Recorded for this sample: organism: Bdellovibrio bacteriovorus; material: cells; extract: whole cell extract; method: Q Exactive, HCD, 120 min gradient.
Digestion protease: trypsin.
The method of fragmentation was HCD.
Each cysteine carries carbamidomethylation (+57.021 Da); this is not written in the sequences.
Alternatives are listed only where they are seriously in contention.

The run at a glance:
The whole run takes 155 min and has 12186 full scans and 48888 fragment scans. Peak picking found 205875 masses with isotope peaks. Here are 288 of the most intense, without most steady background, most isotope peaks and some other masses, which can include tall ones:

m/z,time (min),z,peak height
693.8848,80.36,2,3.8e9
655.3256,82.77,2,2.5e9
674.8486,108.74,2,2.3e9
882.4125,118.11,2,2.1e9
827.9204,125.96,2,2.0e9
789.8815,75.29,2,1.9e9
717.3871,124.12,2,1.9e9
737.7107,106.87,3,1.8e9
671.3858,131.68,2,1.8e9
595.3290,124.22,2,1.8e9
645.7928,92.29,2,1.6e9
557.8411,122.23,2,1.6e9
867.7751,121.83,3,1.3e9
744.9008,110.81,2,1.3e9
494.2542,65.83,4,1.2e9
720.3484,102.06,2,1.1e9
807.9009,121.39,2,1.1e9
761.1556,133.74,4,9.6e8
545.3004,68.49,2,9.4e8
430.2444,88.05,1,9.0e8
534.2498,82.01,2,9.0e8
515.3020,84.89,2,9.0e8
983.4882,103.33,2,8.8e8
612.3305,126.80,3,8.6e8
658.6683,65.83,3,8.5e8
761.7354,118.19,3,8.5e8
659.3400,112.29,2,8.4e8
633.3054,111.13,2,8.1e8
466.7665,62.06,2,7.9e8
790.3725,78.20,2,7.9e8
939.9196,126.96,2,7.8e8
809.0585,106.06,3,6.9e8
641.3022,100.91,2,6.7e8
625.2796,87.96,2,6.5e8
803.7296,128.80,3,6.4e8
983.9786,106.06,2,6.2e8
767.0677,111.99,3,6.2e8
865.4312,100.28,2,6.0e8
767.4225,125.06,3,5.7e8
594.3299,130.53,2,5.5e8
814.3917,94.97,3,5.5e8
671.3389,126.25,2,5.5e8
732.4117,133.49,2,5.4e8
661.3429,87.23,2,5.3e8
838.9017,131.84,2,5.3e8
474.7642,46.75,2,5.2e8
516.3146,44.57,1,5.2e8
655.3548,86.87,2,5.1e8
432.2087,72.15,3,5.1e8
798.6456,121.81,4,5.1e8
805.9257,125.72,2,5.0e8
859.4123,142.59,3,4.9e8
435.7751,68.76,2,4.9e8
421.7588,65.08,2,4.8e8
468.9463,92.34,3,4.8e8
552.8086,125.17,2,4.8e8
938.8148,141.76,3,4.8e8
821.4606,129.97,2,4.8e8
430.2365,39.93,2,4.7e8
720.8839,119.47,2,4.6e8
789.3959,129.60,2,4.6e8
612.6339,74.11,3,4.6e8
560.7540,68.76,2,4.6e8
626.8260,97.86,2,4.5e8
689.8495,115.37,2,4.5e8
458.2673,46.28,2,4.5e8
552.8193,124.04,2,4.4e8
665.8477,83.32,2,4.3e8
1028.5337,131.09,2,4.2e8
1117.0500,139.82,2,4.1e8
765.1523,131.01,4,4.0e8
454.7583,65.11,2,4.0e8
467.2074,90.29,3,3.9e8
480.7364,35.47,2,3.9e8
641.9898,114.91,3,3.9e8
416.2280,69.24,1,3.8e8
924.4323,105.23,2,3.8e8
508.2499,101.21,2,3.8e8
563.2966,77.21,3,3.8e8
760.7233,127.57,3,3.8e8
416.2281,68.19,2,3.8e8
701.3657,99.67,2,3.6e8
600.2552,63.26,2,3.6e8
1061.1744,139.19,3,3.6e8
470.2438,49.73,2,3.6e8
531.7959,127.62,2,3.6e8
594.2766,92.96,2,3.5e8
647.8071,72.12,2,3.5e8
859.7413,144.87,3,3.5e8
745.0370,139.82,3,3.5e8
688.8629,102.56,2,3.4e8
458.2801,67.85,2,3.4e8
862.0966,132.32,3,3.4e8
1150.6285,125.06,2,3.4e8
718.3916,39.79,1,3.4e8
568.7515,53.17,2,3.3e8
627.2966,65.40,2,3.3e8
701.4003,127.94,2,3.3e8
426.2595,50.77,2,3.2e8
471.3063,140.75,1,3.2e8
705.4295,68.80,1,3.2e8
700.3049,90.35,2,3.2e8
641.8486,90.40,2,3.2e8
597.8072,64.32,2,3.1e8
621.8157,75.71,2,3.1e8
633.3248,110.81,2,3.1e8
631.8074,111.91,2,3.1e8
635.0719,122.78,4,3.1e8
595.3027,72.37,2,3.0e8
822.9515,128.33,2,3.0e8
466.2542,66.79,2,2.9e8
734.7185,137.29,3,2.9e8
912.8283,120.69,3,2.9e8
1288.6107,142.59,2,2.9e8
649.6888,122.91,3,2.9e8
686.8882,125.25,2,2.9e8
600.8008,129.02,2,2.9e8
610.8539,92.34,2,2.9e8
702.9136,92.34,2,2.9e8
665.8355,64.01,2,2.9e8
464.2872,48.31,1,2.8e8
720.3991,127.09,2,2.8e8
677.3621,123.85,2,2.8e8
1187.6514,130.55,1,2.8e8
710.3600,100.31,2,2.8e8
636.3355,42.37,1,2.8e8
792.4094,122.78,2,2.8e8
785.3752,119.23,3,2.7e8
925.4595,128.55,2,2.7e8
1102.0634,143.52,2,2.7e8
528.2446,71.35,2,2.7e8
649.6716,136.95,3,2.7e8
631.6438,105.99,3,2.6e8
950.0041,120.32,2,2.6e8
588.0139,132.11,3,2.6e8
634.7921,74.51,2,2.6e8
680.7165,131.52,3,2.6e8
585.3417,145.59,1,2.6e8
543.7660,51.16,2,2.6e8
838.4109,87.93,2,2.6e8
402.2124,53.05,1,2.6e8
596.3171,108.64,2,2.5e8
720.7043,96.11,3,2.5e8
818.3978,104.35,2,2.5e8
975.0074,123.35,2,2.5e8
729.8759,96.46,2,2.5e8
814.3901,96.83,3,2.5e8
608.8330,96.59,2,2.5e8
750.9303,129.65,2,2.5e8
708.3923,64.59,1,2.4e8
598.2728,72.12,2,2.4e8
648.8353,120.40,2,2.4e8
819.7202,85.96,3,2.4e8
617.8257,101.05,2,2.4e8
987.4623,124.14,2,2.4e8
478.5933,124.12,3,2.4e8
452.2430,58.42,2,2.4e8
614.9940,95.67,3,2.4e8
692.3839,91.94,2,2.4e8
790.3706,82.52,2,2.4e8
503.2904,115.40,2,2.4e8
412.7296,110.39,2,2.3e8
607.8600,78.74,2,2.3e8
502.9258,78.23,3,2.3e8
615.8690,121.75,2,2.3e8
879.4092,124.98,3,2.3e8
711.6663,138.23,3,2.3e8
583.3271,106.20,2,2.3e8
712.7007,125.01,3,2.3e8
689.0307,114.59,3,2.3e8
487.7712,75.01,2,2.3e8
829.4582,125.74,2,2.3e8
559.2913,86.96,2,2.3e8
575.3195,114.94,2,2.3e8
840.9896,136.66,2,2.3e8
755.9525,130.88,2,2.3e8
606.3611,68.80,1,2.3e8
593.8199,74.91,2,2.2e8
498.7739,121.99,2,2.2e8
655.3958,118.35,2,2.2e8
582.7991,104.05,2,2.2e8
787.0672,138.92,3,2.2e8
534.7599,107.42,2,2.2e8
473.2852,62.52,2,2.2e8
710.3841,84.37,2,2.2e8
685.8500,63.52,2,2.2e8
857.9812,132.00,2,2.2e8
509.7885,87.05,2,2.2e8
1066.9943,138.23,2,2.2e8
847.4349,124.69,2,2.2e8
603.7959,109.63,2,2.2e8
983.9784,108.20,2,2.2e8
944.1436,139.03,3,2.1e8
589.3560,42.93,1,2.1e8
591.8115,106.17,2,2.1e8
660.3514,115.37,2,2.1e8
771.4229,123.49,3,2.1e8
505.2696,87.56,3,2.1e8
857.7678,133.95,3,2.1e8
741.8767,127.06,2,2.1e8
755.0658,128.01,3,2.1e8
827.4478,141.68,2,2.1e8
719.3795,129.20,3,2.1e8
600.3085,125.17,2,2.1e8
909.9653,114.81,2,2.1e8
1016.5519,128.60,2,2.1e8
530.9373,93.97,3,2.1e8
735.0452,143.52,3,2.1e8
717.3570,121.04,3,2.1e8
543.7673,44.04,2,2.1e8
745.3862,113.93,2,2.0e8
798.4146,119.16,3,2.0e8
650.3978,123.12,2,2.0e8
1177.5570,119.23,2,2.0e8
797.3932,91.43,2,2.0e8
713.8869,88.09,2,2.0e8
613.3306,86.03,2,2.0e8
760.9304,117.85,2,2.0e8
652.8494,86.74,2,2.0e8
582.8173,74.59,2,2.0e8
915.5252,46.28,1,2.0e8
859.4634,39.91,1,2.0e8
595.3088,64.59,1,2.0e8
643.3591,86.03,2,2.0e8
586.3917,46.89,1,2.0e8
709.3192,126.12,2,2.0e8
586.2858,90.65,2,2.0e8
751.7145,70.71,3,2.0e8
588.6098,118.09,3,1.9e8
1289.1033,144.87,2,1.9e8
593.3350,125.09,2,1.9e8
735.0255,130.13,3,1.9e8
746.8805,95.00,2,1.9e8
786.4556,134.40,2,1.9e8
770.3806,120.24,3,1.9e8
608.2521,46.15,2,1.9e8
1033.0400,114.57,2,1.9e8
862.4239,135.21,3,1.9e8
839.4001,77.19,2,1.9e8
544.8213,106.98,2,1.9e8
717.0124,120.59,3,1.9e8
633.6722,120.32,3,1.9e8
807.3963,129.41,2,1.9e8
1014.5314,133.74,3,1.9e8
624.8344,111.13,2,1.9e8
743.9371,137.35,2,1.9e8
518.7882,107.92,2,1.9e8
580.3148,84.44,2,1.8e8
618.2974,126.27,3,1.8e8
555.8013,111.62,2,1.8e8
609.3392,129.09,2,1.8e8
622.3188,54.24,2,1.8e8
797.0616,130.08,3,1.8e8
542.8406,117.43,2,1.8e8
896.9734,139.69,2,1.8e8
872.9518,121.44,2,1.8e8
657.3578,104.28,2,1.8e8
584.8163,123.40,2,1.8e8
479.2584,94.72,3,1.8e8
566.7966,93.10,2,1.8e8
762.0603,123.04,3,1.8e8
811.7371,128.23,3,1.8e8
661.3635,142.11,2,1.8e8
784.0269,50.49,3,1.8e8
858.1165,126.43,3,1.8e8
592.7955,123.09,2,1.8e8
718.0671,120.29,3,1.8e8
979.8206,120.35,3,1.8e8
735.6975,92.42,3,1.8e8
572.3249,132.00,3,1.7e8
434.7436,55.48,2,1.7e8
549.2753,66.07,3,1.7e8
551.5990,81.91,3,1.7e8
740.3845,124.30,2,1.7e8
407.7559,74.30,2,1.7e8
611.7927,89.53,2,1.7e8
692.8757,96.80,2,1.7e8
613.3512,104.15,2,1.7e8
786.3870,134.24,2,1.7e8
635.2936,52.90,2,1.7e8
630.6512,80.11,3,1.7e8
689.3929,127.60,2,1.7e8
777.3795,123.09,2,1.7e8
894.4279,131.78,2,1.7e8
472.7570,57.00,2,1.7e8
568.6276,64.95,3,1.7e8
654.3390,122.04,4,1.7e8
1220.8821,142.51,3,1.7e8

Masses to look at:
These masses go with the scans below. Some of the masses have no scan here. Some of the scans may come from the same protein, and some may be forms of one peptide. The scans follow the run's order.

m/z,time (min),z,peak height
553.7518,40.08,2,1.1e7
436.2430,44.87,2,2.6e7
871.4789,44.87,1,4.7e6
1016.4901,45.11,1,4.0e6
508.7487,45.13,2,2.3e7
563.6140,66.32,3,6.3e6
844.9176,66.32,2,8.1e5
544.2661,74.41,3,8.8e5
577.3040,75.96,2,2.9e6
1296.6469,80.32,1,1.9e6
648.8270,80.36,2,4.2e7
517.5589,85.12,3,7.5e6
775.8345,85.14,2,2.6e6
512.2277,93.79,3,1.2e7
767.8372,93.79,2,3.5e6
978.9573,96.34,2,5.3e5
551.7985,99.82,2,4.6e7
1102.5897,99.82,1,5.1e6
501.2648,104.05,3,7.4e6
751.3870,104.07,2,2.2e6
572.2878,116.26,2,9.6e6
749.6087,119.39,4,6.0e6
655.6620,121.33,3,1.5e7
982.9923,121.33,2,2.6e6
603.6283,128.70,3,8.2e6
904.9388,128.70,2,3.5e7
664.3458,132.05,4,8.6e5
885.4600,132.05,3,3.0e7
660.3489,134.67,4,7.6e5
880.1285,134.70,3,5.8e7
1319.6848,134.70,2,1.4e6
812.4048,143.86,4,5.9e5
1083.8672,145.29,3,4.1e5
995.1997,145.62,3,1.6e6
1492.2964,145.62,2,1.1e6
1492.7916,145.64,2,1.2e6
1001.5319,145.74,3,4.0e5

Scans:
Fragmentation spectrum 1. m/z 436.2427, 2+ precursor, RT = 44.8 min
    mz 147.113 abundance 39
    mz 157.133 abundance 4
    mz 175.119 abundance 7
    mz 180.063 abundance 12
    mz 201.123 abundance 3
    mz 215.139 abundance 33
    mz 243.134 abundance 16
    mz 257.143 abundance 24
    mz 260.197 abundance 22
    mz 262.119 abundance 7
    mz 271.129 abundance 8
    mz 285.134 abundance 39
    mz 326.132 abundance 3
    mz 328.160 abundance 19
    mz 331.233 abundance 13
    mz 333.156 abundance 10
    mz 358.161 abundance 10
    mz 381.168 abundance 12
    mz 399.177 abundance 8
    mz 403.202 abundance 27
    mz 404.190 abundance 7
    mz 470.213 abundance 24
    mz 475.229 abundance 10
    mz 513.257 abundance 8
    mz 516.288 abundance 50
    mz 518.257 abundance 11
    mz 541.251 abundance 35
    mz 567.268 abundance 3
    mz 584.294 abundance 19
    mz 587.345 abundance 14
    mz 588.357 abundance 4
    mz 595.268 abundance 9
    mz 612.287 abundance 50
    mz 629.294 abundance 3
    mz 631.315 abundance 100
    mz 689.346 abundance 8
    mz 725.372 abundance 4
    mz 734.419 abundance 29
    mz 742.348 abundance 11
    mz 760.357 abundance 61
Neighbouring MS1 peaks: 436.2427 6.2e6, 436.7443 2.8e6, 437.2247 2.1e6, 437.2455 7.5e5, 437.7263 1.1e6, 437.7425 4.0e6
Assignments:
ion	m/z
y1 +K	147.113
y2 +L	260.197
y3 +A	331.233
y6 +NAA	587.345
y7 +F	734.419
b2 +HF	285.134
b3 +N	399.177
b4 +A	470.213
b5 +A	541.251
b5++	271.129
b6 +A	612.287
b7 +L	725.372
b3-H2O	381.168
a2	257.143
a5	513.257
a6	584.294
internal FN	262.119
internal NAAA	328.160
internal FNA	333.156
internal FNAA	404.190
Candidates: {"HFNAAALK": "99%"}
Protein: Dys protein (dys, Q6MKN9)
Probably co-isolated: IEDLGNGR (2+), giving y1 175.119, b2 243.134, b3 358.161, y4 403.202, y5 516.288, y6 631.315, y7 760.357

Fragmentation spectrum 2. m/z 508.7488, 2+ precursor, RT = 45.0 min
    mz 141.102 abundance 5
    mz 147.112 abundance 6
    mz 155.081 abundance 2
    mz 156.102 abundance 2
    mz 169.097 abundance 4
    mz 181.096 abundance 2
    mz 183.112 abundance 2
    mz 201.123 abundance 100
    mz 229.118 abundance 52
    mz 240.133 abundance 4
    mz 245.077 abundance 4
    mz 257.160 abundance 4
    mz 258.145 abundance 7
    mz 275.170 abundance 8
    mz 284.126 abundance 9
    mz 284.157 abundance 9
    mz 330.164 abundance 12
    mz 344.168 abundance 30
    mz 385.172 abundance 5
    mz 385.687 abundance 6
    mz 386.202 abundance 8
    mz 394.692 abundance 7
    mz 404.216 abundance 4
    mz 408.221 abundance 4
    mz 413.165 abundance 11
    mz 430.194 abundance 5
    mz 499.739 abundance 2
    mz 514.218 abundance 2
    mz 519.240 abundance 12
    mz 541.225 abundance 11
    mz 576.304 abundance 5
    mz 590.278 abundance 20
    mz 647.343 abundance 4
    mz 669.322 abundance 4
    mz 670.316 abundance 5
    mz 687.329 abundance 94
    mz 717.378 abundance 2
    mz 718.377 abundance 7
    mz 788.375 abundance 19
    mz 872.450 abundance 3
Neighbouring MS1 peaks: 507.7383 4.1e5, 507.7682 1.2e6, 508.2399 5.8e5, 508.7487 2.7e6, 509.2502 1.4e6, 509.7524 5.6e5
Assignments:
ion	m/z
y1 +K	147.112
y2 +Q	275.170
y3 +E	404.216
y4 +D	519.240
y5 +A	590.278
y6 +P	687.329
y6++	344.168
y7 +T	788.375
y7++	394.692
b2 +DL	229.118
b3 +T	330.164
y2-H2O	257.160
y2-NH3	258.145
y3-H2O	386.202
y6-H2O	669.322
y7-H2O++	385.687
a2	201.123
prec-H2O++	499.739
internal PA-CO	141.102
internal PA	169.097
internal DE	245.077
internal TPAD	385.172
internal PADE	413.165
internal PADEQ	541.225
Candidates: {"DLTPADEQK": "99%"}
Protein: Dys protein (dys, Q6MKN9)

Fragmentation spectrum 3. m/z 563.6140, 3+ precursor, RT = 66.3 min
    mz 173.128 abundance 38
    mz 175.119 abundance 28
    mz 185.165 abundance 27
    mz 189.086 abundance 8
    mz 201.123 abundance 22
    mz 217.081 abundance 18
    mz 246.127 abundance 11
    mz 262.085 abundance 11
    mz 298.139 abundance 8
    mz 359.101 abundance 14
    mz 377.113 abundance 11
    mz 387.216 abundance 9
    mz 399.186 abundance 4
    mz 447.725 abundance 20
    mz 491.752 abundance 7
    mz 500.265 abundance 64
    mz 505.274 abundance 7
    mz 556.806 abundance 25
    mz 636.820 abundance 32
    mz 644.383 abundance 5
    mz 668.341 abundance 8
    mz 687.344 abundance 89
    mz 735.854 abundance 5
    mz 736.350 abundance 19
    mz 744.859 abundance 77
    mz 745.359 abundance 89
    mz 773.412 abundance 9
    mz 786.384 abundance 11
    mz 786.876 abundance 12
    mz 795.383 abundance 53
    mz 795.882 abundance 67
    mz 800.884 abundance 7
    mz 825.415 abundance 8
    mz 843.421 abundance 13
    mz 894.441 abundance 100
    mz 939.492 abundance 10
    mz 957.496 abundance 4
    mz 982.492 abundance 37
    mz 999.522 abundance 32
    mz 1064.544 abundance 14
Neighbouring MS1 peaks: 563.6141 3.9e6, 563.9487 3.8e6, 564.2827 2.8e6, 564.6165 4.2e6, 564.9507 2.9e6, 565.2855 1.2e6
Assignments:
ion	m/z
y1 +R	175.119
y5	644.383
y6++ +E	387.216
y8 +PE	999.522
y8++	500.265
y9++ +I	556.806
y10++ +C	636.820
y11++ +T	687.344
y12++ +D	744.859
y13++ +T	795.383
b2 +VT	201.123
y8-NH3	982.492
y8-NH3++	491.752
y12-H2O++	735.854
y12-NH3++	736.350
y13-H2O++	786.384
y13-NH3++	786.876
b3-H2O	298.139
b4-H2O	399.186
a2	173.128
internal TD-CO	189.086
internal TD	217.081
internal TC	262.085
internal DTC-H2O	359.101
internal DTC	377.113
y12++ iso1	745.359
y13++ iso1	795.882
Candidates: {"VTDTCIPEEEAIRR": "99%"}
Protein: Dys protein (dys, Q6MKN9)

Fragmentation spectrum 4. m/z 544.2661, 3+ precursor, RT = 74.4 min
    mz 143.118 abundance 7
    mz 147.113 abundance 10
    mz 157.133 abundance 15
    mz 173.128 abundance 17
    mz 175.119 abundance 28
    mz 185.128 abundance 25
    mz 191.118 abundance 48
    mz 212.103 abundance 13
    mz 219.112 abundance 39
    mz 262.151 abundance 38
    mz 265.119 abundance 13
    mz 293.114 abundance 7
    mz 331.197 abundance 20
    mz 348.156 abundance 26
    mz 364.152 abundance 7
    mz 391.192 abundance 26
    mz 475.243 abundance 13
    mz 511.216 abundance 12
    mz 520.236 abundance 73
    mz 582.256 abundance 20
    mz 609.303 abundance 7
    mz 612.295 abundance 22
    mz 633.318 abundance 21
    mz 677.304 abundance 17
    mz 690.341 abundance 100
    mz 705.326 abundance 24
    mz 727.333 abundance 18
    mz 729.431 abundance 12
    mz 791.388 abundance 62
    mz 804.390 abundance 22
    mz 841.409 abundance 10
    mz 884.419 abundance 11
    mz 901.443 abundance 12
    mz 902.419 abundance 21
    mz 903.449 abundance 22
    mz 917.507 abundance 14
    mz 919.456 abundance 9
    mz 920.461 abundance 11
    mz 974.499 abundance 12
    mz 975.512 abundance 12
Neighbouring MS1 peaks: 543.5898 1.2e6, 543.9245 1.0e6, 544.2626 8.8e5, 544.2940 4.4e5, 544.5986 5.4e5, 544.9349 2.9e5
Assignments:
ion	m/z
y1 +R	175.119
y3 +HY	475.243
y4 +H	612.295
y5 +D	727.333
b7	791.388
Candidates: {"M[Oxidation]GPITQFIDHHYR": "90%"}
Protein: Dys protein (dys, Q6MKN9)

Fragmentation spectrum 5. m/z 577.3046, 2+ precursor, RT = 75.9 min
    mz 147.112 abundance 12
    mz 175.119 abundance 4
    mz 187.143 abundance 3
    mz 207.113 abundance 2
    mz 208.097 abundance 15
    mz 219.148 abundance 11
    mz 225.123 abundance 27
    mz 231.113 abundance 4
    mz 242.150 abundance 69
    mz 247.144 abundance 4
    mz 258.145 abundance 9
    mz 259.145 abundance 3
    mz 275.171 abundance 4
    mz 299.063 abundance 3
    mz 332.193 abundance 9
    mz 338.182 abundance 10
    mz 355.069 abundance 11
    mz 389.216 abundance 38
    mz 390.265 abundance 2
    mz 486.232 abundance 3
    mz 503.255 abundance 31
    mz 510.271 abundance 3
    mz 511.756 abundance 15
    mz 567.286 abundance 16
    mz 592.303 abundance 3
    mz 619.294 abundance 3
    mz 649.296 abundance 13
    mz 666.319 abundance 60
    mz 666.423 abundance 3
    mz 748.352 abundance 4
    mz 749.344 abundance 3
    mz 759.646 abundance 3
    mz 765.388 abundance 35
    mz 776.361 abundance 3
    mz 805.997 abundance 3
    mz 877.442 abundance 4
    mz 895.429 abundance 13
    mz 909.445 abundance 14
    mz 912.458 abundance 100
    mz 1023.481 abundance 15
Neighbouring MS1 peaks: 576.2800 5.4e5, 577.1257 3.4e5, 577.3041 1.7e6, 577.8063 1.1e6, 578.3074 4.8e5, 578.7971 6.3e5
Assignments:
ion	m/z
y1 +K	147.112
y2 +Q	275.171
y3 +G	332.193
y5 +NG	503.255
y6 +Y	666.319
y8 +FV	912.458
b2 +LQ	242.150
b3 +F	389.216
b6 +VYN	765.388
y2-NH3	258.145
y5-NH3	486.232
y6-NH3	649.296
y8-NH3	895.429
y9-NH3	1023.481
b2-NH3	225.123
internal FV-CO	219.148
internal FV	247.144
Candidates: {"LQFVYNGGQK": "99%"}
Protein: Uncharacterized protein (Bd3774, Q6MGZ1)

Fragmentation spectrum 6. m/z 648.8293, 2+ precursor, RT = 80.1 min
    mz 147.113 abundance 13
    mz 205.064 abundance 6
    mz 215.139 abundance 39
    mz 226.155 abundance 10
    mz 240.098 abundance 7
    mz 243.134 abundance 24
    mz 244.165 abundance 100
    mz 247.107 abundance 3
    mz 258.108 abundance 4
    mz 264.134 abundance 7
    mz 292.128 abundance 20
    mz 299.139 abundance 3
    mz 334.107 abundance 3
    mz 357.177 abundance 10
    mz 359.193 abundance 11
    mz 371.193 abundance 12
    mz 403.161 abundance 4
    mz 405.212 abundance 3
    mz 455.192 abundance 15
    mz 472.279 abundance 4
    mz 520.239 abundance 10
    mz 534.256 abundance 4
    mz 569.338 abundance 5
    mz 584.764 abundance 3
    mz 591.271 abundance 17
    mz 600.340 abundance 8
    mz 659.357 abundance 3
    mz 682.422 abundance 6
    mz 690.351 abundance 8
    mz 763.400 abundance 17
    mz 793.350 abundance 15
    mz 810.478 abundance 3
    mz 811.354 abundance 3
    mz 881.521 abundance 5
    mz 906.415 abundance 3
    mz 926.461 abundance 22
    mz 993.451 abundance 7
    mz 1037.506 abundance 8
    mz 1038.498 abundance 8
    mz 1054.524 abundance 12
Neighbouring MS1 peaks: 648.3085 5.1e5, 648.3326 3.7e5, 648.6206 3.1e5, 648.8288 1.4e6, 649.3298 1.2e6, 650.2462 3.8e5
Assignments:
ion	m/z
y1 +K	147.113
y2 +P	244.165
y3 +D	359.193
y4 +I	472.279
y5 +Q	600.340
y6 +Y	763.400
y7 +Y	926.461
y8 +Q	1054.524
b2 +LE	243.134
b3 +Q	371.193
b4 +Y	534.256
y2-H2O	226.155
a2	215.139
internal EQ-H2O	240.098
internal EQ	258.108
internal QY-CO	264.134
internal QY	292.128
internal QID	357.177
internal QYY	455.192
internal YQID	520.239
Candidates: {"LEQYYQIDPK": "99%"}
Protein: Dys protein (dys, Q6MKN9)
Probably co-isolated: LRELGIQAASDTVGETER (3+), giving y3 405.212, b5 569.338, y5 591.271, b6 682.422, b8 881.521, y8 906.415, y9 993.451

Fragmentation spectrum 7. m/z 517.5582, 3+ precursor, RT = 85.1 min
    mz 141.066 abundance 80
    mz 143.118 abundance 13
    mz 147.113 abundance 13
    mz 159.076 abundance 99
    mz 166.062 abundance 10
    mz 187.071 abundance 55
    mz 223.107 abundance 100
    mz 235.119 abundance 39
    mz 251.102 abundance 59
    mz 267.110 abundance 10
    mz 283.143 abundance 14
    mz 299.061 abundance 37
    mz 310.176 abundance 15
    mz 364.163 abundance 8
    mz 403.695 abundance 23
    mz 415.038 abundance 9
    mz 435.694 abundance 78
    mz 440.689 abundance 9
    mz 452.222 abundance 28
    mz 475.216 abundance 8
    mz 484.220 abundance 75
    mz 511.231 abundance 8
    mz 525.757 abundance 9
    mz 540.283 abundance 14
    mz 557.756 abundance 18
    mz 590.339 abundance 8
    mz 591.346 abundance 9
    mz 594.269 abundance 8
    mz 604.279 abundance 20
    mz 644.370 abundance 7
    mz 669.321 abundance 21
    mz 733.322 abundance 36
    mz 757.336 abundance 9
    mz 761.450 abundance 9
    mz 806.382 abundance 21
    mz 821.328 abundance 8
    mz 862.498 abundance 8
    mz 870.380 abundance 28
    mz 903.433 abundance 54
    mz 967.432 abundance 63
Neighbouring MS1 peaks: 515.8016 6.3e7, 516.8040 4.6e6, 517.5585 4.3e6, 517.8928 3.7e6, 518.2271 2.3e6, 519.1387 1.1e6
Assignments:
ion	m/z
y1 +K	147.113
y2 +Y	310.176
y4 +FM[Oxidation]	604.279
y5 +E	733.322
y6 +H	870.380
y6++	435.694
y7 +P	967.432
y7++	484.220
y8++ +F	557.756
b2 +GE	187.071
y4-CH4SO	540.283
y5-CH4SO	669.321
y6-CH4SO	806.382
y6-CH4SO++	403.695
y7-CH4SO	903.433
y7-CH4SO++	452.222
y7-H2O++	475.216
y8-CH4SO++	525.757
a2	159.076
internal SY-CO	223.107
internal PH	235.119
internal SY	251.102
internal HE	267.110
internal PHE	364.163
internal FPHE	511.231
internal PHEFM[Oxidation]Y	821.328
Candidates: {"GESYFPHEFM[Oxidation]YK": "99%"}
Protein: Dys protein (dys, Q6MKN9)

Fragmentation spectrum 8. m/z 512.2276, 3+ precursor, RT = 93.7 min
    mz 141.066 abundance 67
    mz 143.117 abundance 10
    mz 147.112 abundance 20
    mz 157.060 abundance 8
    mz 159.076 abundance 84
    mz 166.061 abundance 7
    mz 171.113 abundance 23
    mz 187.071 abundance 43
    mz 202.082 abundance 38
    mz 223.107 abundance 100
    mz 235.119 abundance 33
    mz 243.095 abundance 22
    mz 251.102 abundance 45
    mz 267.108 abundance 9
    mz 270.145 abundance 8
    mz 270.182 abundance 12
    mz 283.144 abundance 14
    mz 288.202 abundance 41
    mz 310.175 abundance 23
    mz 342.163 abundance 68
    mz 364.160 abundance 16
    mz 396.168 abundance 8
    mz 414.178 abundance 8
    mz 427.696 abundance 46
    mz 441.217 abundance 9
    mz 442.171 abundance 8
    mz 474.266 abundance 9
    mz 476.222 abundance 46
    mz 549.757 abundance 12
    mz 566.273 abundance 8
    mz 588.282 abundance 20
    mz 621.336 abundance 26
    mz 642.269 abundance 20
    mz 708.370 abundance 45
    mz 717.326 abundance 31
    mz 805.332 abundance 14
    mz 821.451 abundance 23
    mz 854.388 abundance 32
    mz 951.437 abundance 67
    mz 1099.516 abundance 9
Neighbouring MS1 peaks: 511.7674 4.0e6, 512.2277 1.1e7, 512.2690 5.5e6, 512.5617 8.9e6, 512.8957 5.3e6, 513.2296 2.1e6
Compared with scan 7, the neutral mass is about 15.99 Da lighter. The peaks in common include scan 7's b2, y1 and y2. Shifted by that mass, divided by the ion's charge: that scan's y4 to 588.282, y5 to 717.326, y6 to 854.388, y6++ to 427.696, y7 to 951.437.
Assignments:
ion	m/z
y1 +K	147.112
y2 +Y	310.175
y3 +M	441.217
y4 +F	588.282
y5 +E	717.326
y6 +H	854.388
y6++	427.696
y7 +P	951.437
y7++	476.222
y8++ +F	549.757
b2 +GE	187.071
a2	159.076
internal PHE	364.160
internal HEF-H2O	396.168
internal HEF	414.178
internal PHEFM	642.269
internal PHEFMY	805.332
Candidates: {"GESYFPHEFMYK": "99%"}
Protein: Dys protein (dys, Q6MKN9)

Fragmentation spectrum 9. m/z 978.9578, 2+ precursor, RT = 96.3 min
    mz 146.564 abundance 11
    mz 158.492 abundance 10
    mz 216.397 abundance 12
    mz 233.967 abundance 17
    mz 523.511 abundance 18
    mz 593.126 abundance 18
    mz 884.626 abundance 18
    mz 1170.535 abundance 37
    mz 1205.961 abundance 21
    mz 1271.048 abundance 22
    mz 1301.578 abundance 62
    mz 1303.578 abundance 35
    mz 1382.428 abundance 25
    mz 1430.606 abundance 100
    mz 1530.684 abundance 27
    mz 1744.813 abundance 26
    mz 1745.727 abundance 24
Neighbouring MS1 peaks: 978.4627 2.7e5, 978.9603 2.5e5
Assignments:
ion	m/z
y10	1170.535
y11 +M	1301.578
y12 +E	1430.606
Candidates: {"LPSQVEMSANNYNNFAR at M+2": "60%"}
Protein: Uncharacterized protein (Bd3774, Q6MGZ1), if the peptide is right

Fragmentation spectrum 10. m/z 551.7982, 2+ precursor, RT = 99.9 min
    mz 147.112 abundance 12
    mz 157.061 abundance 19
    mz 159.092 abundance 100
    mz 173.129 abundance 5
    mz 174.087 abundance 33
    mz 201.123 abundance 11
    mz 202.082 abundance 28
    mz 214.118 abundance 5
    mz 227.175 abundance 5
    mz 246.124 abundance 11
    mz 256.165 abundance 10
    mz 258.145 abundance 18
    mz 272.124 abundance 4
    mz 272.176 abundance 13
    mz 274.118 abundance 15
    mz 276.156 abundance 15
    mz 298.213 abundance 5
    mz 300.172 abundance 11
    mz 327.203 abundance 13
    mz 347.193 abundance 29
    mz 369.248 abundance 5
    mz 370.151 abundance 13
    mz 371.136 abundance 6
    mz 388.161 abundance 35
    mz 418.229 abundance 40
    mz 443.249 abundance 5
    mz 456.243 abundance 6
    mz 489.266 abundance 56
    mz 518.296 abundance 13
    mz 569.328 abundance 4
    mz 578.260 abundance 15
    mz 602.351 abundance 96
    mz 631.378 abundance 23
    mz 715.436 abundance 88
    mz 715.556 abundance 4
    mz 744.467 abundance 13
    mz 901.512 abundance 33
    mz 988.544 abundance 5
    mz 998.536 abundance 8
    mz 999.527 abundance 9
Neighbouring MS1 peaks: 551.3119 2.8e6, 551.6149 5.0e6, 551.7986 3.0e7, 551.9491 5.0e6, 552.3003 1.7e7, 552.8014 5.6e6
Assignments:
ion	m/z
y1 +K	147.112
y2 +E	276.156
y3 +A	347.193
y4 +A	418.229
y5 +A	489.266
y6 +L	602.351
y7 +L	715.436
y8 +W	901.512
y9 +S	988.544
b2 +NS	202.082
b3 +W	388.161
y2-H2O	258.145
b3-H2O	370.151
b3-NH3	371.136
a2	174.087
internal AAA	214.118
internal LL	227.175
internal SW-CO	246.124
internal LAA	256.165
internal AAE	272.124
internal WL-CO	272.176
internal SW	274.118
internal LLA	298.213
internal WL	300.172
internal LAAA	327.203
internal LLAA	369.248
immonium W	159.092
Candidates: {"NSWLLAAAEK": "99%"}
Protein: Dys protein (dys, Q6MKN9)

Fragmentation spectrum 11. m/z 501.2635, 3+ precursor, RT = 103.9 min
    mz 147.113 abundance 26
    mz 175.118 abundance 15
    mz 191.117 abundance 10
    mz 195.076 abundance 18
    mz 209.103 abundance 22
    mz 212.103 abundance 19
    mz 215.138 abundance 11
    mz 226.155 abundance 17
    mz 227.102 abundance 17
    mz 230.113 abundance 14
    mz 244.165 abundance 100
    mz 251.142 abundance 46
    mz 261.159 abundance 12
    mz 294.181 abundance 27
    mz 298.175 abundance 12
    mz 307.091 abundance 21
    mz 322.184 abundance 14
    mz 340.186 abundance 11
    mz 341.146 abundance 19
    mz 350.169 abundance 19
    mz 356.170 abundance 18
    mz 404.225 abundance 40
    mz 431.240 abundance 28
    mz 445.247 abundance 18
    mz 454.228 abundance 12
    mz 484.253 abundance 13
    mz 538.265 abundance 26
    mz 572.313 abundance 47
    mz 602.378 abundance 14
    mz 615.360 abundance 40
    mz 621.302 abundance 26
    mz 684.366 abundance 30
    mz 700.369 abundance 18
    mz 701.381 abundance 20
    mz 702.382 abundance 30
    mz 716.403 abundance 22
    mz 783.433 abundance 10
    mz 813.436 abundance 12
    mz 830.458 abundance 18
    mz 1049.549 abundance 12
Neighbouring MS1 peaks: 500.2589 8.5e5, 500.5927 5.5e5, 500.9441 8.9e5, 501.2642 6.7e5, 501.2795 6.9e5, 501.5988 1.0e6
Assignments:
ion	m/z
y1 +K	147.113
y2 +F	294.181
y3 +H	431.240
y5 +LA	615.360
y6 +T	716.403
y7 +N	830.458
b2 +NP	212.103
b3 +E	341.146
b4 +I	454.228
y10-H2O++	572.313
b2-NH3	195.076
internal PEI	340.186
internal AHF	356.170
Candidates: {"NPEIFANTLAHFK": "99%"}
Protein: Uncharacterized protein (Bd3774, Q6MGZ1)

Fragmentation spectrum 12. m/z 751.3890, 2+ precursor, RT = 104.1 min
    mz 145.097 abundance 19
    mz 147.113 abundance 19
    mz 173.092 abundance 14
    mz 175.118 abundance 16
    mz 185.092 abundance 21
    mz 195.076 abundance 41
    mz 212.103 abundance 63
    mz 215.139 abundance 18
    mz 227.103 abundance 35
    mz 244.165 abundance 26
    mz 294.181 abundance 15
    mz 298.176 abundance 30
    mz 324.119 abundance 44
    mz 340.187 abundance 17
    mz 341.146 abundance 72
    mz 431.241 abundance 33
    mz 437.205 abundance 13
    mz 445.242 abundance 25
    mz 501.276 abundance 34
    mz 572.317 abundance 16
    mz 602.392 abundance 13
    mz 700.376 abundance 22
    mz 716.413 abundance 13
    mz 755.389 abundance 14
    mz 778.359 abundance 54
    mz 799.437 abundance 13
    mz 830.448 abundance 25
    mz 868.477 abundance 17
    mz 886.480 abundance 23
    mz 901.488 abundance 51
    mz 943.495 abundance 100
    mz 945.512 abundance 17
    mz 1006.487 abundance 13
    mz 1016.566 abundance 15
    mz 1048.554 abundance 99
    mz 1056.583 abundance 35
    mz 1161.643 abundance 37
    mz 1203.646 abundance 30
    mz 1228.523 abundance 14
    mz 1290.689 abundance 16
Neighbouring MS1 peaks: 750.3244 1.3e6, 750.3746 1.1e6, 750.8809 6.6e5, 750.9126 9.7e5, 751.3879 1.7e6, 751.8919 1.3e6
Same neutral mass as scan 11, at another charge and at about the same time. Shared peaks include that scan's b2, b3, y1, y2, y3, y6 and y7.
Assignments:
ion	m/z
y1 +K	147.113
y2 +F	294.181
y3 +H	431.241
y6 +TLA	716.413
y7 +N	830.448
y8 +A	901.488
y9 +F	1048.554
y10 +I	1161.643
y11 +E	1290.689
b2 +NP	212.103
b3 +E	341.146
y10-H2O++	572.317
b2-NH3	195.076
b3-NH3	324.119
b4-NH3	437.205
internal TL	215.139
internal PE	227.103
internal PEI	340.187
Candidates: {"NPEIFANTLAHFK": "90%"}
Protein: Uncharacterized protein (Bd3774, Q6MGZ1)
Probably co-isolated: SPIFLGSVQAPGATR (2+), giving y1 175.118, b2 185.092, b3 298.176, b4 445.242, y5 501.276, y7 700.376, y8 799.437, y10 943.495, y11 1056.583, y12 1203.646

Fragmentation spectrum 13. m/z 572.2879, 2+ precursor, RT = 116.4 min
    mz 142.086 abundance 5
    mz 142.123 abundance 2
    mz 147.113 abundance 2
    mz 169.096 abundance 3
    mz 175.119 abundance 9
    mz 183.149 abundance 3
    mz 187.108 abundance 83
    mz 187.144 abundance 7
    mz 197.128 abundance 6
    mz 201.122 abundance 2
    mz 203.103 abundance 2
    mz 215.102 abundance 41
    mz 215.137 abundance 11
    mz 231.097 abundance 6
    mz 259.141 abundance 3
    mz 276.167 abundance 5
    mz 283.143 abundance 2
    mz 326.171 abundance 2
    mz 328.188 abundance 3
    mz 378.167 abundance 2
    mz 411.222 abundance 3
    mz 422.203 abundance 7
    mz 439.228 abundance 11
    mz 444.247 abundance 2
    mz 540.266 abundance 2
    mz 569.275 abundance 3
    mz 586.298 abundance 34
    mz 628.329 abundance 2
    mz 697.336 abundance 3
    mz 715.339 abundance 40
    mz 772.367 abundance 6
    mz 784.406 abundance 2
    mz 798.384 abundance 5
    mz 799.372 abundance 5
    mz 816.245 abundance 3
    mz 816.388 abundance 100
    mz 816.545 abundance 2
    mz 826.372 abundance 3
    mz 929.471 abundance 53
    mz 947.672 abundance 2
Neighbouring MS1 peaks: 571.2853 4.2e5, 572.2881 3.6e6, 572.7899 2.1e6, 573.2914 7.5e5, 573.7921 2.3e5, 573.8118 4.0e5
Assignments:
ion	m/z
y1 +R	175.119
y2 +T	276.167
y3 +Y	439.228
y4 +F	586.298
y5 +E	715.339
y6 +T	816.388
y7 +I	929.471
b2 +DV	215.102
b3 +I	328.188
y2-NH3	259.141
y3-NH3	422.203
y4-NH3	569.275
y5-H2O	697.336
y6-H2O	798.384
b4-H2O	411.222
b5-H2O	540.266
a2	187.108
internal IT-CO	187.144
internal IT-H2O	197.128
internal TE-CO	203.103
internal IT	215.137
internal TE	231.097
internal TEF	378.167
Candidates: {"DVITEFYTR": "99%"}
Protein: Uncharacterized protein (Bd3774, Q6MGZ1)

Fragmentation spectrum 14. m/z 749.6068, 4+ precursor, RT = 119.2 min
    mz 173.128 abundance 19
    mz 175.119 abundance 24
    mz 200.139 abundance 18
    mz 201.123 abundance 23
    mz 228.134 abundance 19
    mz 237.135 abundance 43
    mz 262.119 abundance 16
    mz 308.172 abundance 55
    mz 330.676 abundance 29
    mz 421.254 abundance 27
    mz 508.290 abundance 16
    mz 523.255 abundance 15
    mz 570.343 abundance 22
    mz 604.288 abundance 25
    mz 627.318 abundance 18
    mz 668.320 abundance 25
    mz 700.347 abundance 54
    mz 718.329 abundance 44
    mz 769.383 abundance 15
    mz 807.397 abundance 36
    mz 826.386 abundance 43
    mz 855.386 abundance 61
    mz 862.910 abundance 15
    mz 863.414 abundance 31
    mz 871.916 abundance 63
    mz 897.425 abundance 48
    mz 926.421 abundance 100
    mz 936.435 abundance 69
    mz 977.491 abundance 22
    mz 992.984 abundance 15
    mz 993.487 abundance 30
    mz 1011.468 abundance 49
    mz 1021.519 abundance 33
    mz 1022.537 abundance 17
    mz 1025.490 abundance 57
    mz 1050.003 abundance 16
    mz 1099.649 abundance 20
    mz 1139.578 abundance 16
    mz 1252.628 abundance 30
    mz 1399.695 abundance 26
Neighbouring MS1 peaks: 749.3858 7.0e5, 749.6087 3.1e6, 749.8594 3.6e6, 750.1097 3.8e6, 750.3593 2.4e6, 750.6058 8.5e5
Assignments:
ion	m/z
y1 +R	175.119
y4 +HYE	604.288
y5 +N	718.329
y6 +H	855.386
y7 +A	926.421
y8 +V	1025.490
y10 +NL	1252.628
y11 +F	1399.695
y11++	700.347
y13++ +DV	807.397
y14++ +E	871.916
y15++ +E	936.435
y16++ +L	992.984
y17++ +N	1050.003
b2 +VH	237.135
b3 +A	308.172
b4 +I	421.254
b5 +S	508.290
b6 +C	668.320
b8 +TG	826.386
b9 +A	897.425
b10 +N	1011.468
y14-H2O++	862.910
internal IS-CO	173.128
internal NL-CO	200.139
internal IS	201.123
internal NL	228.134
internal FN	262.119
y14-H2O++ iso1	863.414
y16++ iso1	993.487
Candidates: {"VHAISCTGANLEEDVFNLVAHNHYER": "99%"}
Protein: Dys protein (dys, Q6MKN9)

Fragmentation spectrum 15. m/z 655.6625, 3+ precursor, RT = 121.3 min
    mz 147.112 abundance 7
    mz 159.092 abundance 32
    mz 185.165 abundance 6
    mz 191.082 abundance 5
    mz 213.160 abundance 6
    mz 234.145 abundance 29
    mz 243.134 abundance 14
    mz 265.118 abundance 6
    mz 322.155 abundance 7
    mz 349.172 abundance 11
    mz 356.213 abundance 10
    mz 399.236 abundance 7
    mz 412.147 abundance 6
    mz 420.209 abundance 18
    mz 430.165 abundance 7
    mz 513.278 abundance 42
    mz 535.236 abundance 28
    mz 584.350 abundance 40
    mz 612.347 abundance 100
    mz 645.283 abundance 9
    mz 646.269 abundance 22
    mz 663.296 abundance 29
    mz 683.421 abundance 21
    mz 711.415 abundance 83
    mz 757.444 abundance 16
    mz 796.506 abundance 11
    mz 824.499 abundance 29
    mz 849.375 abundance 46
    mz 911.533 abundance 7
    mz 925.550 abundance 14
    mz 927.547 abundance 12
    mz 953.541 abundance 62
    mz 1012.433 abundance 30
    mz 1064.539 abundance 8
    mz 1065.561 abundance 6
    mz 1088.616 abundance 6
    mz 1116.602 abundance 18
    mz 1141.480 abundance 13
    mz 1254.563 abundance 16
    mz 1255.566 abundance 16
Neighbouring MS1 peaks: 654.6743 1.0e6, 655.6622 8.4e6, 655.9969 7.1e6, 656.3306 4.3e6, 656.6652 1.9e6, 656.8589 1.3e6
Assignments:
ion	m/z
y1 +K	147.112
y2 +S	234.145
y3 +D	349.172
y4 +A	420.209
y5 +D	535.236
y6 +Q	663.296
y7 +W	849.375
y8 +Y	1012.433
y9 +E	1141.480
y10 +L	1254.563
b3 +RIE	399.236
b4 +N	513.278
b5 +V	612.347
b6 +V	711.415
b6++	356.213
b7 +L	824.499
b8 +E	953.541
b9 +Y	1116.602
y6-H2O	645.283
y6-NH3	646.269
a5	584.350
a6	683.421
a7	796.506
a8	925.550
a9	1088.616
internal VL-CO	185.165
internal VL	213.160
internal IE	243.134
immonium W	159.092
y10 iso1	1255.566
Candidates: {"RIENVVLEYWQDADSK": "99%"}
Protein: Dys protein (dys, Q6MKN9)

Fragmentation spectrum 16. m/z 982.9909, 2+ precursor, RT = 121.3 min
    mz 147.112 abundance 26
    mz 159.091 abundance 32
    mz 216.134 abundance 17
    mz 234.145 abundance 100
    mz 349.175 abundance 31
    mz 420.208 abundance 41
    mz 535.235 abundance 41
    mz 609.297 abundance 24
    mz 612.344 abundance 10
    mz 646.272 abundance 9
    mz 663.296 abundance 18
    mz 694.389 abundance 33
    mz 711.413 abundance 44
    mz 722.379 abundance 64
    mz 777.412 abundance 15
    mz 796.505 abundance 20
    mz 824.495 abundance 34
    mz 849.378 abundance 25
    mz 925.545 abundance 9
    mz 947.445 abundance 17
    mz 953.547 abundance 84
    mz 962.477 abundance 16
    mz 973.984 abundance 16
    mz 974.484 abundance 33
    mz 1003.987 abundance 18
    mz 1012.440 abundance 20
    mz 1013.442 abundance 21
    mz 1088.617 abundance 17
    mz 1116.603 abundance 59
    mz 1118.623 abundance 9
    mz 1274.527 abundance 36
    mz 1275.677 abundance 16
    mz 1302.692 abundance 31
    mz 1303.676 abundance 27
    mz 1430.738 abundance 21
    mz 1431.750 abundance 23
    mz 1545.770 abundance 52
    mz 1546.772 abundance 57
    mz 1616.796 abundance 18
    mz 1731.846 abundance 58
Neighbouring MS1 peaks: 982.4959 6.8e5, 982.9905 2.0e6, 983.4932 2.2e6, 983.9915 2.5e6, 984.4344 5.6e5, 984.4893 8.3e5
The same neutral mass as scan 15, in a different charge state and at about the same time. Shared peaks include that scan's y1, y2, y3, y4, y5, y6, y7 and y8.
Assignments:
ion	m/z
y1 +K	147.112
y2 +S	234.145
y3 +D	349.175
y4 +A	420.208
y5 +D	535.235
y6 +Q	663.296
y7 +W	849.378
y8 +Y	1012.440
b5	612.344
b6 +V	711.413
b7 +L	824.495
b8 +E	953.547
b9 +Y	1116.603
b10 +W	1302.692
b11 +Q	1430.738
b12 +D	1545.770
b13 +A	1616.796
b14 +D	1731.846
y2-H2O	216.134
y6-NH3	646.272
b6-NH3	694.389
a7	796.505
a8	925.545
prec-H2O++	973.984
prec-NH3++	974.484
immonium W	159.091
y8 iso1	1013.442
b11 iso1	1431.750
b12 iso1	1546.772
Candidates: {"RIENVVLEYWQDADSK": "99%"}
Protein: Dys protein (dys, Q6MKN9)

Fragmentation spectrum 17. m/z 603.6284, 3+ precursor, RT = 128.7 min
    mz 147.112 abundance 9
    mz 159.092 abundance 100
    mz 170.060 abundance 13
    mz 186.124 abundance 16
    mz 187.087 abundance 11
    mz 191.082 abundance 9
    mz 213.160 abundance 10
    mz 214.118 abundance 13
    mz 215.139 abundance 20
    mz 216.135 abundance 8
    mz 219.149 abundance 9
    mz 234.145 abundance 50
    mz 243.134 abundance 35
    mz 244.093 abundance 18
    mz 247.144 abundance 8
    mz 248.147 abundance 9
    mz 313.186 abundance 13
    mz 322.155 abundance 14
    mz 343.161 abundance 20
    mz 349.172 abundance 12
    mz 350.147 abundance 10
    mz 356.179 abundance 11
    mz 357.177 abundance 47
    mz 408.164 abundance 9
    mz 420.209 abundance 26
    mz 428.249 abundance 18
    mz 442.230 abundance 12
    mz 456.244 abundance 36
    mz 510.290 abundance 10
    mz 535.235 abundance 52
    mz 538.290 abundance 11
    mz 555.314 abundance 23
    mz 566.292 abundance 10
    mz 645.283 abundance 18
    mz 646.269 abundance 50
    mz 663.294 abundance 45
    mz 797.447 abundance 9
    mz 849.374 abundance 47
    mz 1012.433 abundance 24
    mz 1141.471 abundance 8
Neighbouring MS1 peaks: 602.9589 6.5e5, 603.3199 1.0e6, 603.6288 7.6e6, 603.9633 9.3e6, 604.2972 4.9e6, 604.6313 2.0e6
Against scan 15, the neutral mass is about 156.10 Da lighter. The peaks in common include that scan's y2, y3, y4, y5, y6, y7, y8 and y9. Moved by the same mass: scan 15's b3 to 243.134 (b2 here), b4 to 357.177 (b3 here), b5 to 456.244 (b4 here), b6 to 555.314 (b5 here), b8 to 797.447 (b7 here).
Assignments:
ion	m/z
y1 +K	147.112
y2 +S	234.145
y3 +D	349.172
y4 +A	420.209
y5 +D	535.235
y6 +Q	663.294
y7 +W	849.374
y8 +Y	1012.433
y9 +E	1141.471
b2 +IE	243.134
b3 +N	357.177
b4 +V	456.244
b5 +V	555.314
b7 +LE	797.447
y2-H2O	216.135
y6-H2O	645.283
y6-NH3	646.269
b5-NH3	538.290
a2	215.139
a4	428.249
internal NV-CO	186.124
internal VL	213.160
internal NV	214.118
internal EN	244.093
internal NVV	313.186
internal ENV	343.161
internal ENVV	442.230
immonium W	159.092
Candidates: {"IENVVLEYWQDADSK": "99%"}
Protein: Dys protein (dys, Q6MKN9)

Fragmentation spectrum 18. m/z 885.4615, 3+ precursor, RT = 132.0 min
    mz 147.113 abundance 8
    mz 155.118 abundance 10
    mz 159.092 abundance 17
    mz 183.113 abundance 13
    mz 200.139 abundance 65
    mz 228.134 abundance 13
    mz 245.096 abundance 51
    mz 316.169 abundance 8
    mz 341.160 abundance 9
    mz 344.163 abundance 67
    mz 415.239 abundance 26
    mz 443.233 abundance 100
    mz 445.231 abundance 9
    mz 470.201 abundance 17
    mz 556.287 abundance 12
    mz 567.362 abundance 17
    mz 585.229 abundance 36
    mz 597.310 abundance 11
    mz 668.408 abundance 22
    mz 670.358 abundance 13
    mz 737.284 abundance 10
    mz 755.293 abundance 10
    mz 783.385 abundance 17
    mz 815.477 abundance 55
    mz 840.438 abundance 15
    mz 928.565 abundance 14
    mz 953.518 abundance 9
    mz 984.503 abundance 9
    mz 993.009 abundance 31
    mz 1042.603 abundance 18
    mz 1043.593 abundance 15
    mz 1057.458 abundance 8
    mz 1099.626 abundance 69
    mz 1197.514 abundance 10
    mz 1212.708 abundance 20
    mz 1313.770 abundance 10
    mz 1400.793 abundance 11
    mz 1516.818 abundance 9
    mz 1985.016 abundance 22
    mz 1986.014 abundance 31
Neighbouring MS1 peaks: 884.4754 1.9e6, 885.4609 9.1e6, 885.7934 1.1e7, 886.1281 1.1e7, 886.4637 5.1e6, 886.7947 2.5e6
Assignments:
ion	m/z
y1 +K	147.113
y5	567.362
y6 +T	668.408
y7 +F	815.477
y8 +I	928.565
y9 +N	1042.603
y10 +G	1099.626
y11 +L	1212.708
y13 +ST	1400.793
y18	1985.016
y18++	993.009
b2 +NL	228.134
b6	670.358
y18-NH3++	984.503
a2	200.139
internal PM[Oxidation]	245.096
internal PGW	341.160
internal PM[Oxidation]V	344.163
internal PM[Oxidation]VV	443.233
internal PGWE	470.201
internal PGWED	585.229
internal PM[Oxidation]VVPG	597.310
immonium W	159.092
y18 iso1	1986.014
Candidates: {"NLPM[Oxidation]VVPGWEDSTLGNIFTGHIIK": "99%"}
Protein: Dys protein (dys, Q6MKN9)

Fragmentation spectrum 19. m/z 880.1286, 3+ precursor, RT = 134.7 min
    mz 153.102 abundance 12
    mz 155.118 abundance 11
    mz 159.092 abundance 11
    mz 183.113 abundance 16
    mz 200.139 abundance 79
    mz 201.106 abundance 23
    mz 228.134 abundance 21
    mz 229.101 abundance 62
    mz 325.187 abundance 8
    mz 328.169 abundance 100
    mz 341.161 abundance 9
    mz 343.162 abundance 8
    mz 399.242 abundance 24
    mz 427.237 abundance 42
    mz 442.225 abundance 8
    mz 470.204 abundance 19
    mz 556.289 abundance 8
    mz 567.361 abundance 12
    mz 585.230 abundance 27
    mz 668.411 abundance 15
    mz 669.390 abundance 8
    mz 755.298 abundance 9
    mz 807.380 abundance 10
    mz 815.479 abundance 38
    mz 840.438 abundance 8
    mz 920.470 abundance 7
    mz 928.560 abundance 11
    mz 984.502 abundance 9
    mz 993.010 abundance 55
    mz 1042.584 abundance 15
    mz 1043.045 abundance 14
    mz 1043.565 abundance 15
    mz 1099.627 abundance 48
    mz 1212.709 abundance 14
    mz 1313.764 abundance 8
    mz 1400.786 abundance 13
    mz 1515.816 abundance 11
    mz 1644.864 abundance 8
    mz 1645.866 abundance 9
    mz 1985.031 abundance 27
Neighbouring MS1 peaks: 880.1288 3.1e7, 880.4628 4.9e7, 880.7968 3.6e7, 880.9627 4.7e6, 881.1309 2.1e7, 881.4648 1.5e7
Relative to scan 18, this peptide measures about 16.00 Da lighter. The peaks in common include scan 18's y6, y7, y8, y10, y11, y13, y18 and y18++.
Assignments:
ion	m/z
y5	567.361
y6 +T	668.411
y7 +F	815.479
y8 +I	928.560
y10 +GN	1099.627
y11 +L	1212.709
y12 +T	1313.764
y13 +S	1400.786
y14 +D	1515.816
y15 +E	1644.864
y18 +PGW	1985.031
y18++	993.010
b2 +NL	228.134
b3 +P	325.187
y7-H2O++	399.242
y18-NH3++	984.502
a2	200.139
internal PM-CO	201.106
internal PM	229.101
internal PMV	328.169
internal PGW	341.161
internal PMVV	427.237
internal PGWE	470.204
internal PGWED	585.230
immonium W	159.092
y15 iso1	1645.866
Candidates: {"NLPMVVPGWEDSTLGNIFTGHIIK": "99%"}
Protein: Dys protein (dys, Q6MKN9)

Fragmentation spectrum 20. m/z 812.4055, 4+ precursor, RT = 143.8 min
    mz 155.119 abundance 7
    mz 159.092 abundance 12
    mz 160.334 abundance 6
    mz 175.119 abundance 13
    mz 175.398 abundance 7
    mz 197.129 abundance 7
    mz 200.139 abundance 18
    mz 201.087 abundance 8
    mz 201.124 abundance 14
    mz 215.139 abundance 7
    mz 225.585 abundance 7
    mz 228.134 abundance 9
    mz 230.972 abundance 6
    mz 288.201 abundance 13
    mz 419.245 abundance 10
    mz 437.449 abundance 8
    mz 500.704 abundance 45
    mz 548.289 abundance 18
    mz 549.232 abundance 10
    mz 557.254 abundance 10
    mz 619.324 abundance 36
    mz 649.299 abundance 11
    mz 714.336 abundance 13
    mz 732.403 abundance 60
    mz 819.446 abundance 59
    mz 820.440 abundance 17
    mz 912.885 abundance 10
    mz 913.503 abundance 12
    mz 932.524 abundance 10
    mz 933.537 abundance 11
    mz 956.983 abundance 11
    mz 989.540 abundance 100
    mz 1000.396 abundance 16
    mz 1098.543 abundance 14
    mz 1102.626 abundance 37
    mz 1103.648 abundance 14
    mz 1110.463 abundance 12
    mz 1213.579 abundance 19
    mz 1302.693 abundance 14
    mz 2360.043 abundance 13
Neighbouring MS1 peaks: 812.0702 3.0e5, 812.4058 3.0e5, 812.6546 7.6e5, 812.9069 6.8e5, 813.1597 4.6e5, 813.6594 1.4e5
Assignments:
ion	m/z
y1 +R	175.119
y2 +I	288.201
y3 +M	419.245
y4 +E	548.289
y5 +A	619.324
y6 +L	732.403
y7 +S	819.446
y8 +L	932.524
y9 +G	989.540
y10 +L	1102.626
y12 +AE	1302.693
b9	1000.396
b9++	500.704
b10++ +L	557.254
internal TL-H2O	197.129
internal AE	201.087
internal VT	201.124
internal TL	215.139
Candidates: {"LHM[Oxidation]DNGGQMLVTLAGAMSTAELGLSLAEMIR": "55%", "LHMDNGGQM[Oxidation]LVTLAGAMSTAELGLSLAEMIR": "35%"}
The peaks do not settle the modification site.
Protein: Dys protein (dys, Q6MKN9)

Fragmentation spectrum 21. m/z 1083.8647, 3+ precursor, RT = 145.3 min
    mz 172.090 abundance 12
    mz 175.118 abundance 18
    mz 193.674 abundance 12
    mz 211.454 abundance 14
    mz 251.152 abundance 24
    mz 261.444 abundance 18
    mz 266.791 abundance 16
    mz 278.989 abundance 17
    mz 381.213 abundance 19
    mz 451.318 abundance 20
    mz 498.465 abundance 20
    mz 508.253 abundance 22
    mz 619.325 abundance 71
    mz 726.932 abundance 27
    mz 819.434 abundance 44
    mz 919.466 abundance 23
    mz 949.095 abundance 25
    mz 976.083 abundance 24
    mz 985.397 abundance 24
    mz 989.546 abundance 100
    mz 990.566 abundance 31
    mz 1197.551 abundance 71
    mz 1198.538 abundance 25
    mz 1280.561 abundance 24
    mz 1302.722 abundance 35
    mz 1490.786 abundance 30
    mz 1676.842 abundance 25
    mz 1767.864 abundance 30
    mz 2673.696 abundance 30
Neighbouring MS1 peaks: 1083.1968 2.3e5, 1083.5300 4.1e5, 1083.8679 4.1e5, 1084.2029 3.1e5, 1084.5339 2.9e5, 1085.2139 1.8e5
Assignments:
ion	m/z
y1 +R	175.118
y5	619.325
y7 +SL	819.434
y9 +GL	989.546
y12 +AEL	1302.722
y14 +ST	1490.786
b2 +LH	251.152
Candidates: {"LHM[Oxidation]DN[Deamidated]GGQMLVTLAGAMSTAELGLSLAEMIR at M+2": "50%"}
Protein: Dys protein (dys, Q6MKN9), if the peptide is right

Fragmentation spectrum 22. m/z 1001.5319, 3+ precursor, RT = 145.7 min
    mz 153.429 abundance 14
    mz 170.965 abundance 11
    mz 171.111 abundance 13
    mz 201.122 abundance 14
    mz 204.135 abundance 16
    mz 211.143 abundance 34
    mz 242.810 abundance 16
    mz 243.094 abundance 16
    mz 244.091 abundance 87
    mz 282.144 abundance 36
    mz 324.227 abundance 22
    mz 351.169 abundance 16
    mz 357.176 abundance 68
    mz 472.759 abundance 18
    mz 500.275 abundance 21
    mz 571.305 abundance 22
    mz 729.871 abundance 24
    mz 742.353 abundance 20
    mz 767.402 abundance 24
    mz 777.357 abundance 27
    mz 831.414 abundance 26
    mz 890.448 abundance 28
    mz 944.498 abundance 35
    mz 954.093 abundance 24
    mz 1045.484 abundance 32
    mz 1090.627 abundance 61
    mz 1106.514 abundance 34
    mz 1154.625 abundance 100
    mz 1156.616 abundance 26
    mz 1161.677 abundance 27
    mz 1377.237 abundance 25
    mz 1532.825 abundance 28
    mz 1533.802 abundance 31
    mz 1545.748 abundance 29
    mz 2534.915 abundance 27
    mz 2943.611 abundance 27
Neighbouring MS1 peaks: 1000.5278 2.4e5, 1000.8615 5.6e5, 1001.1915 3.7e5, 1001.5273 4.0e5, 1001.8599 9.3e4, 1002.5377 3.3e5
Assignments:
ion	m/z
y2 +GK	204.135
y3 +M[Oxidation]	351.169
y7	831.414
y8 +I	944.498
y8++	472.759
y10 +PL	1154.625
b2 +LS	201.122
b5 +PTT	500.275
y11-CH4SO	1161.677
internal PLI	324.227
Candidates: {"LSPTTPSYIVESDATIVAPLIFAYVM[Oxidation]GK at M+3": "90%"}
Protein: Dys protein (dys, Q6MKN9)

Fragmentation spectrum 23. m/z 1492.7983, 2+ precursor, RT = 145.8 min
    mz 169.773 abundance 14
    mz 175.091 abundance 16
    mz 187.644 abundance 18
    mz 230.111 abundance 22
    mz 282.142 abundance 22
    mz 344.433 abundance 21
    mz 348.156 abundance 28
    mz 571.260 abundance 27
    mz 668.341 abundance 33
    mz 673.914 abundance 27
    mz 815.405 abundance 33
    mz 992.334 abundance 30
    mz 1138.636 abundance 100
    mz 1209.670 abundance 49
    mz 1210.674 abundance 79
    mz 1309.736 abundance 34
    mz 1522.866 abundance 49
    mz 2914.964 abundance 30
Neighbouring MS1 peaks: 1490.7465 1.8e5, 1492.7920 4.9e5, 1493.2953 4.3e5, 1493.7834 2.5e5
Assignments:
ion	m/z
y6	668.341
y7 +F	815.405
y10 +PLI	1138.636
y11 +A	1209.670
y14 +TIV	1522.866
internal PSY	348.156
y11 iso1	1210.674
Candidates: {"LSPTTPSYIVESDATIVAPLIFAYVMGK at M+1": "60%"}
Protein: Dys protein (dys, Q6MKN9), if the peptide is right

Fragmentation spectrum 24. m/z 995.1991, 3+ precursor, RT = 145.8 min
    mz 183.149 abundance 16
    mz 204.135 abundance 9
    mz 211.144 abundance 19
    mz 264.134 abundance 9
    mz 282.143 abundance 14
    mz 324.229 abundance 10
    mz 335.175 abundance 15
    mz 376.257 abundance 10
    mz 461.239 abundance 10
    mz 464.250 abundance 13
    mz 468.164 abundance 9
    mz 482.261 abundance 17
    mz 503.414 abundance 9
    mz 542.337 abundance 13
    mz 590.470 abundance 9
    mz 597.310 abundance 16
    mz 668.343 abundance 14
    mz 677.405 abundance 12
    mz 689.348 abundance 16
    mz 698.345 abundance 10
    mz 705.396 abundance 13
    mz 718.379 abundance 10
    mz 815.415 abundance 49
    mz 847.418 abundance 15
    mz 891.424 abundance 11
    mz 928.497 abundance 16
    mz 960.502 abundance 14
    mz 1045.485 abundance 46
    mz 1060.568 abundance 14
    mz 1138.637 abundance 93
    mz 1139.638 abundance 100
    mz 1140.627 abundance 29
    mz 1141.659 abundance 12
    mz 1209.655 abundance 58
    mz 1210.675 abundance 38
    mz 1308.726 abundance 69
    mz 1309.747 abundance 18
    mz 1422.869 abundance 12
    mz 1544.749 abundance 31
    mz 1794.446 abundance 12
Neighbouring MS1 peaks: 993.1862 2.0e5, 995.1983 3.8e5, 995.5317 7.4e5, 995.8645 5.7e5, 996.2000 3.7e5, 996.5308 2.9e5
Assignments:
ion	m/z
y2 +GK	204.135
y3 +M	335.175
y5 +YV	597.310
y6 +A	668.343
y7 +F	815.415
y8 +I	928.497
y10 +PL	1138.637
y11 +A	1209.655
y12 +V	1308.726
b8	847.418
b9 +I	960.502
y20-NH3++	1060.568
b5-H2O	482.261
b15-H2O	1544.749
internal PL-CO	183.149
internal PL	211.144
internal PLI	324.229
internal PSYI	461.239
internal PLIFA	542.337
internal PSYIVE	689.348
internal PLIFAY	705.396
y10 iso1	1139.638
Candidates: {"LSPTTPSYIVESDATIVAPLIFAYVMGK": "90%"}
Protein: Dys protein (dys, Q6MKN9)

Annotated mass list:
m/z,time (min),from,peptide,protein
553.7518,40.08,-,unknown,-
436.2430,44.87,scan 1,HFNAAALK,dys
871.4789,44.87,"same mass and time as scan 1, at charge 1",HFNAAALK,dys
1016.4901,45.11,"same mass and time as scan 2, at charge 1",DLTPADEQK,dys
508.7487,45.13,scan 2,DLTPADEQK,dys
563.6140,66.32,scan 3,VTDTCIPEEEAIRR,dys
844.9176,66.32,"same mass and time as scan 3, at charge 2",VTDTCIPEEEAIRR,dys
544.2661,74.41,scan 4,M[Oxidation]GPITQFIDHHYR,dys
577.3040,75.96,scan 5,LQFVYNGGQK,Uncharacterized protein (Q6MGZ1)
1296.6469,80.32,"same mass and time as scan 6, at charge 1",LEQYYQIDPK,dys
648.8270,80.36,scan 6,LEQYYQIDPK,dys
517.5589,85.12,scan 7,GESYFPHEFM[Oxidation]YK,dys
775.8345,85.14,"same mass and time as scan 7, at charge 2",GESYFPHEFM[Oxidation]YK,dys
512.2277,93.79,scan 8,GESYFPHEFMYK,dys
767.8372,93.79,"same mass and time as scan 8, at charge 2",GESYFPHEFMYK,dys
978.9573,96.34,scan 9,LPSQVEMSANNYNNFAR at M+2 (uncertain),"Uncharacterized protein (Q6MGZ1), if the peptide is right"
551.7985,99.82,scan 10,NSWLLAAAEK,dys
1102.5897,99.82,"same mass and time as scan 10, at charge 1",NSWLLAAAEK,dys
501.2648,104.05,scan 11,NPEIFANTLAHFK,Uncharacterized protein (Q6MGZ1)
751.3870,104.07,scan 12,NPEIFANTLAHFK,Uncharacterized protein (Q6MGZ1)
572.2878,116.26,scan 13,DVITEFYTR,Uncharacterized protein (Q6MGZ1)
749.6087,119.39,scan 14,VHAISCTGANLEEDVFNLVAHNHYER,dys
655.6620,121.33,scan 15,RIENVVLEYWQDADSK,dys
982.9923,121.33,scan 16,RIENVVLEYWQDADSK,dys
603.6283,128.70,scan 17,IENVVLEYWQDADSK,dys
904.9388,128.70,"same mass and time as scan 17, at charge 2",IENVVLEYWQDADSK,dys
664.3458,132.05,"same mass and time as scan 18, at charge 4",NLPM[Oxidation]VVPGWEDSTLGNIFTGHIIK,dys
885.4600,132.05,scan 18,NLPM[Oxidation]VVPGWEDSTLGNIFTGHIIK,dys
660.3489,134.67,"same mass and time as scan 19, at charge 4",NLPMVVPGWEDSTLGNIFTGHIIK,dys
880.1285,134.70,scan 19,NLPMVVPGWEDSTLGNIFTGHIIK,dys
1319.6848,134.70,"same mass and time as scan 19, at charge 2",NLPMVVPGWEDSTLGNIFTGHIIK,dys
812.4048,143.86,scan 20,LHM[Oxidation]DNGGQMLVTLAGAMSTAELGLSLAEMIR (site uncertain),dys
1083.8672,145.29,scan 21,LHM[Oxidation]DN[Deamidated]GGQMLVTLAGAMSTAELGLSLAEMIR at M+2 (uncertain),"dys, if the peptide is right"
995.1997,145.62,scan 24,LSPTTPSYIVESDATIVAPLIFAYVMGK,dys
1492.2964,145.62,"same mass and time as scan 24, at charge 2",LSPTTPSYIVESDATIVAPLIFAYVMGK,dys
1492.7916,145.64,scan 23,LSPTTPSYIVESDATIVAPLIFAYVMGK at M+1 (uncertain),"dys, if the peptide is right"
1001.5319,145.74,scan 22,LSPTTPSYIVESDATIVAPLIFAYVM[Oxidation]GK at M+3,dys

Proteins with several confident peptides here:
- Scans 1, 2, 3, 4, 6, 7, 8, 10, 14, 15, 16, 17, 18, 19, 20, 22 and 24: 13 peptides of Dys protein (dys, Q6MKN9). These scans cover residues 1-21, 29-59, 63-88, 94-102, 111-151, 158-201 and 296-323 of its 323 residues. Scans 21 and 23 may belong here too.
- Scans 5, 11, 12 and 13: 3 peptides of Uncharacterized protein (Bd3774, Q6MGZ1). These scans cover residues 87-96, 122-134 and 275-283 of its 285 residues. Scan 9 may belong here too.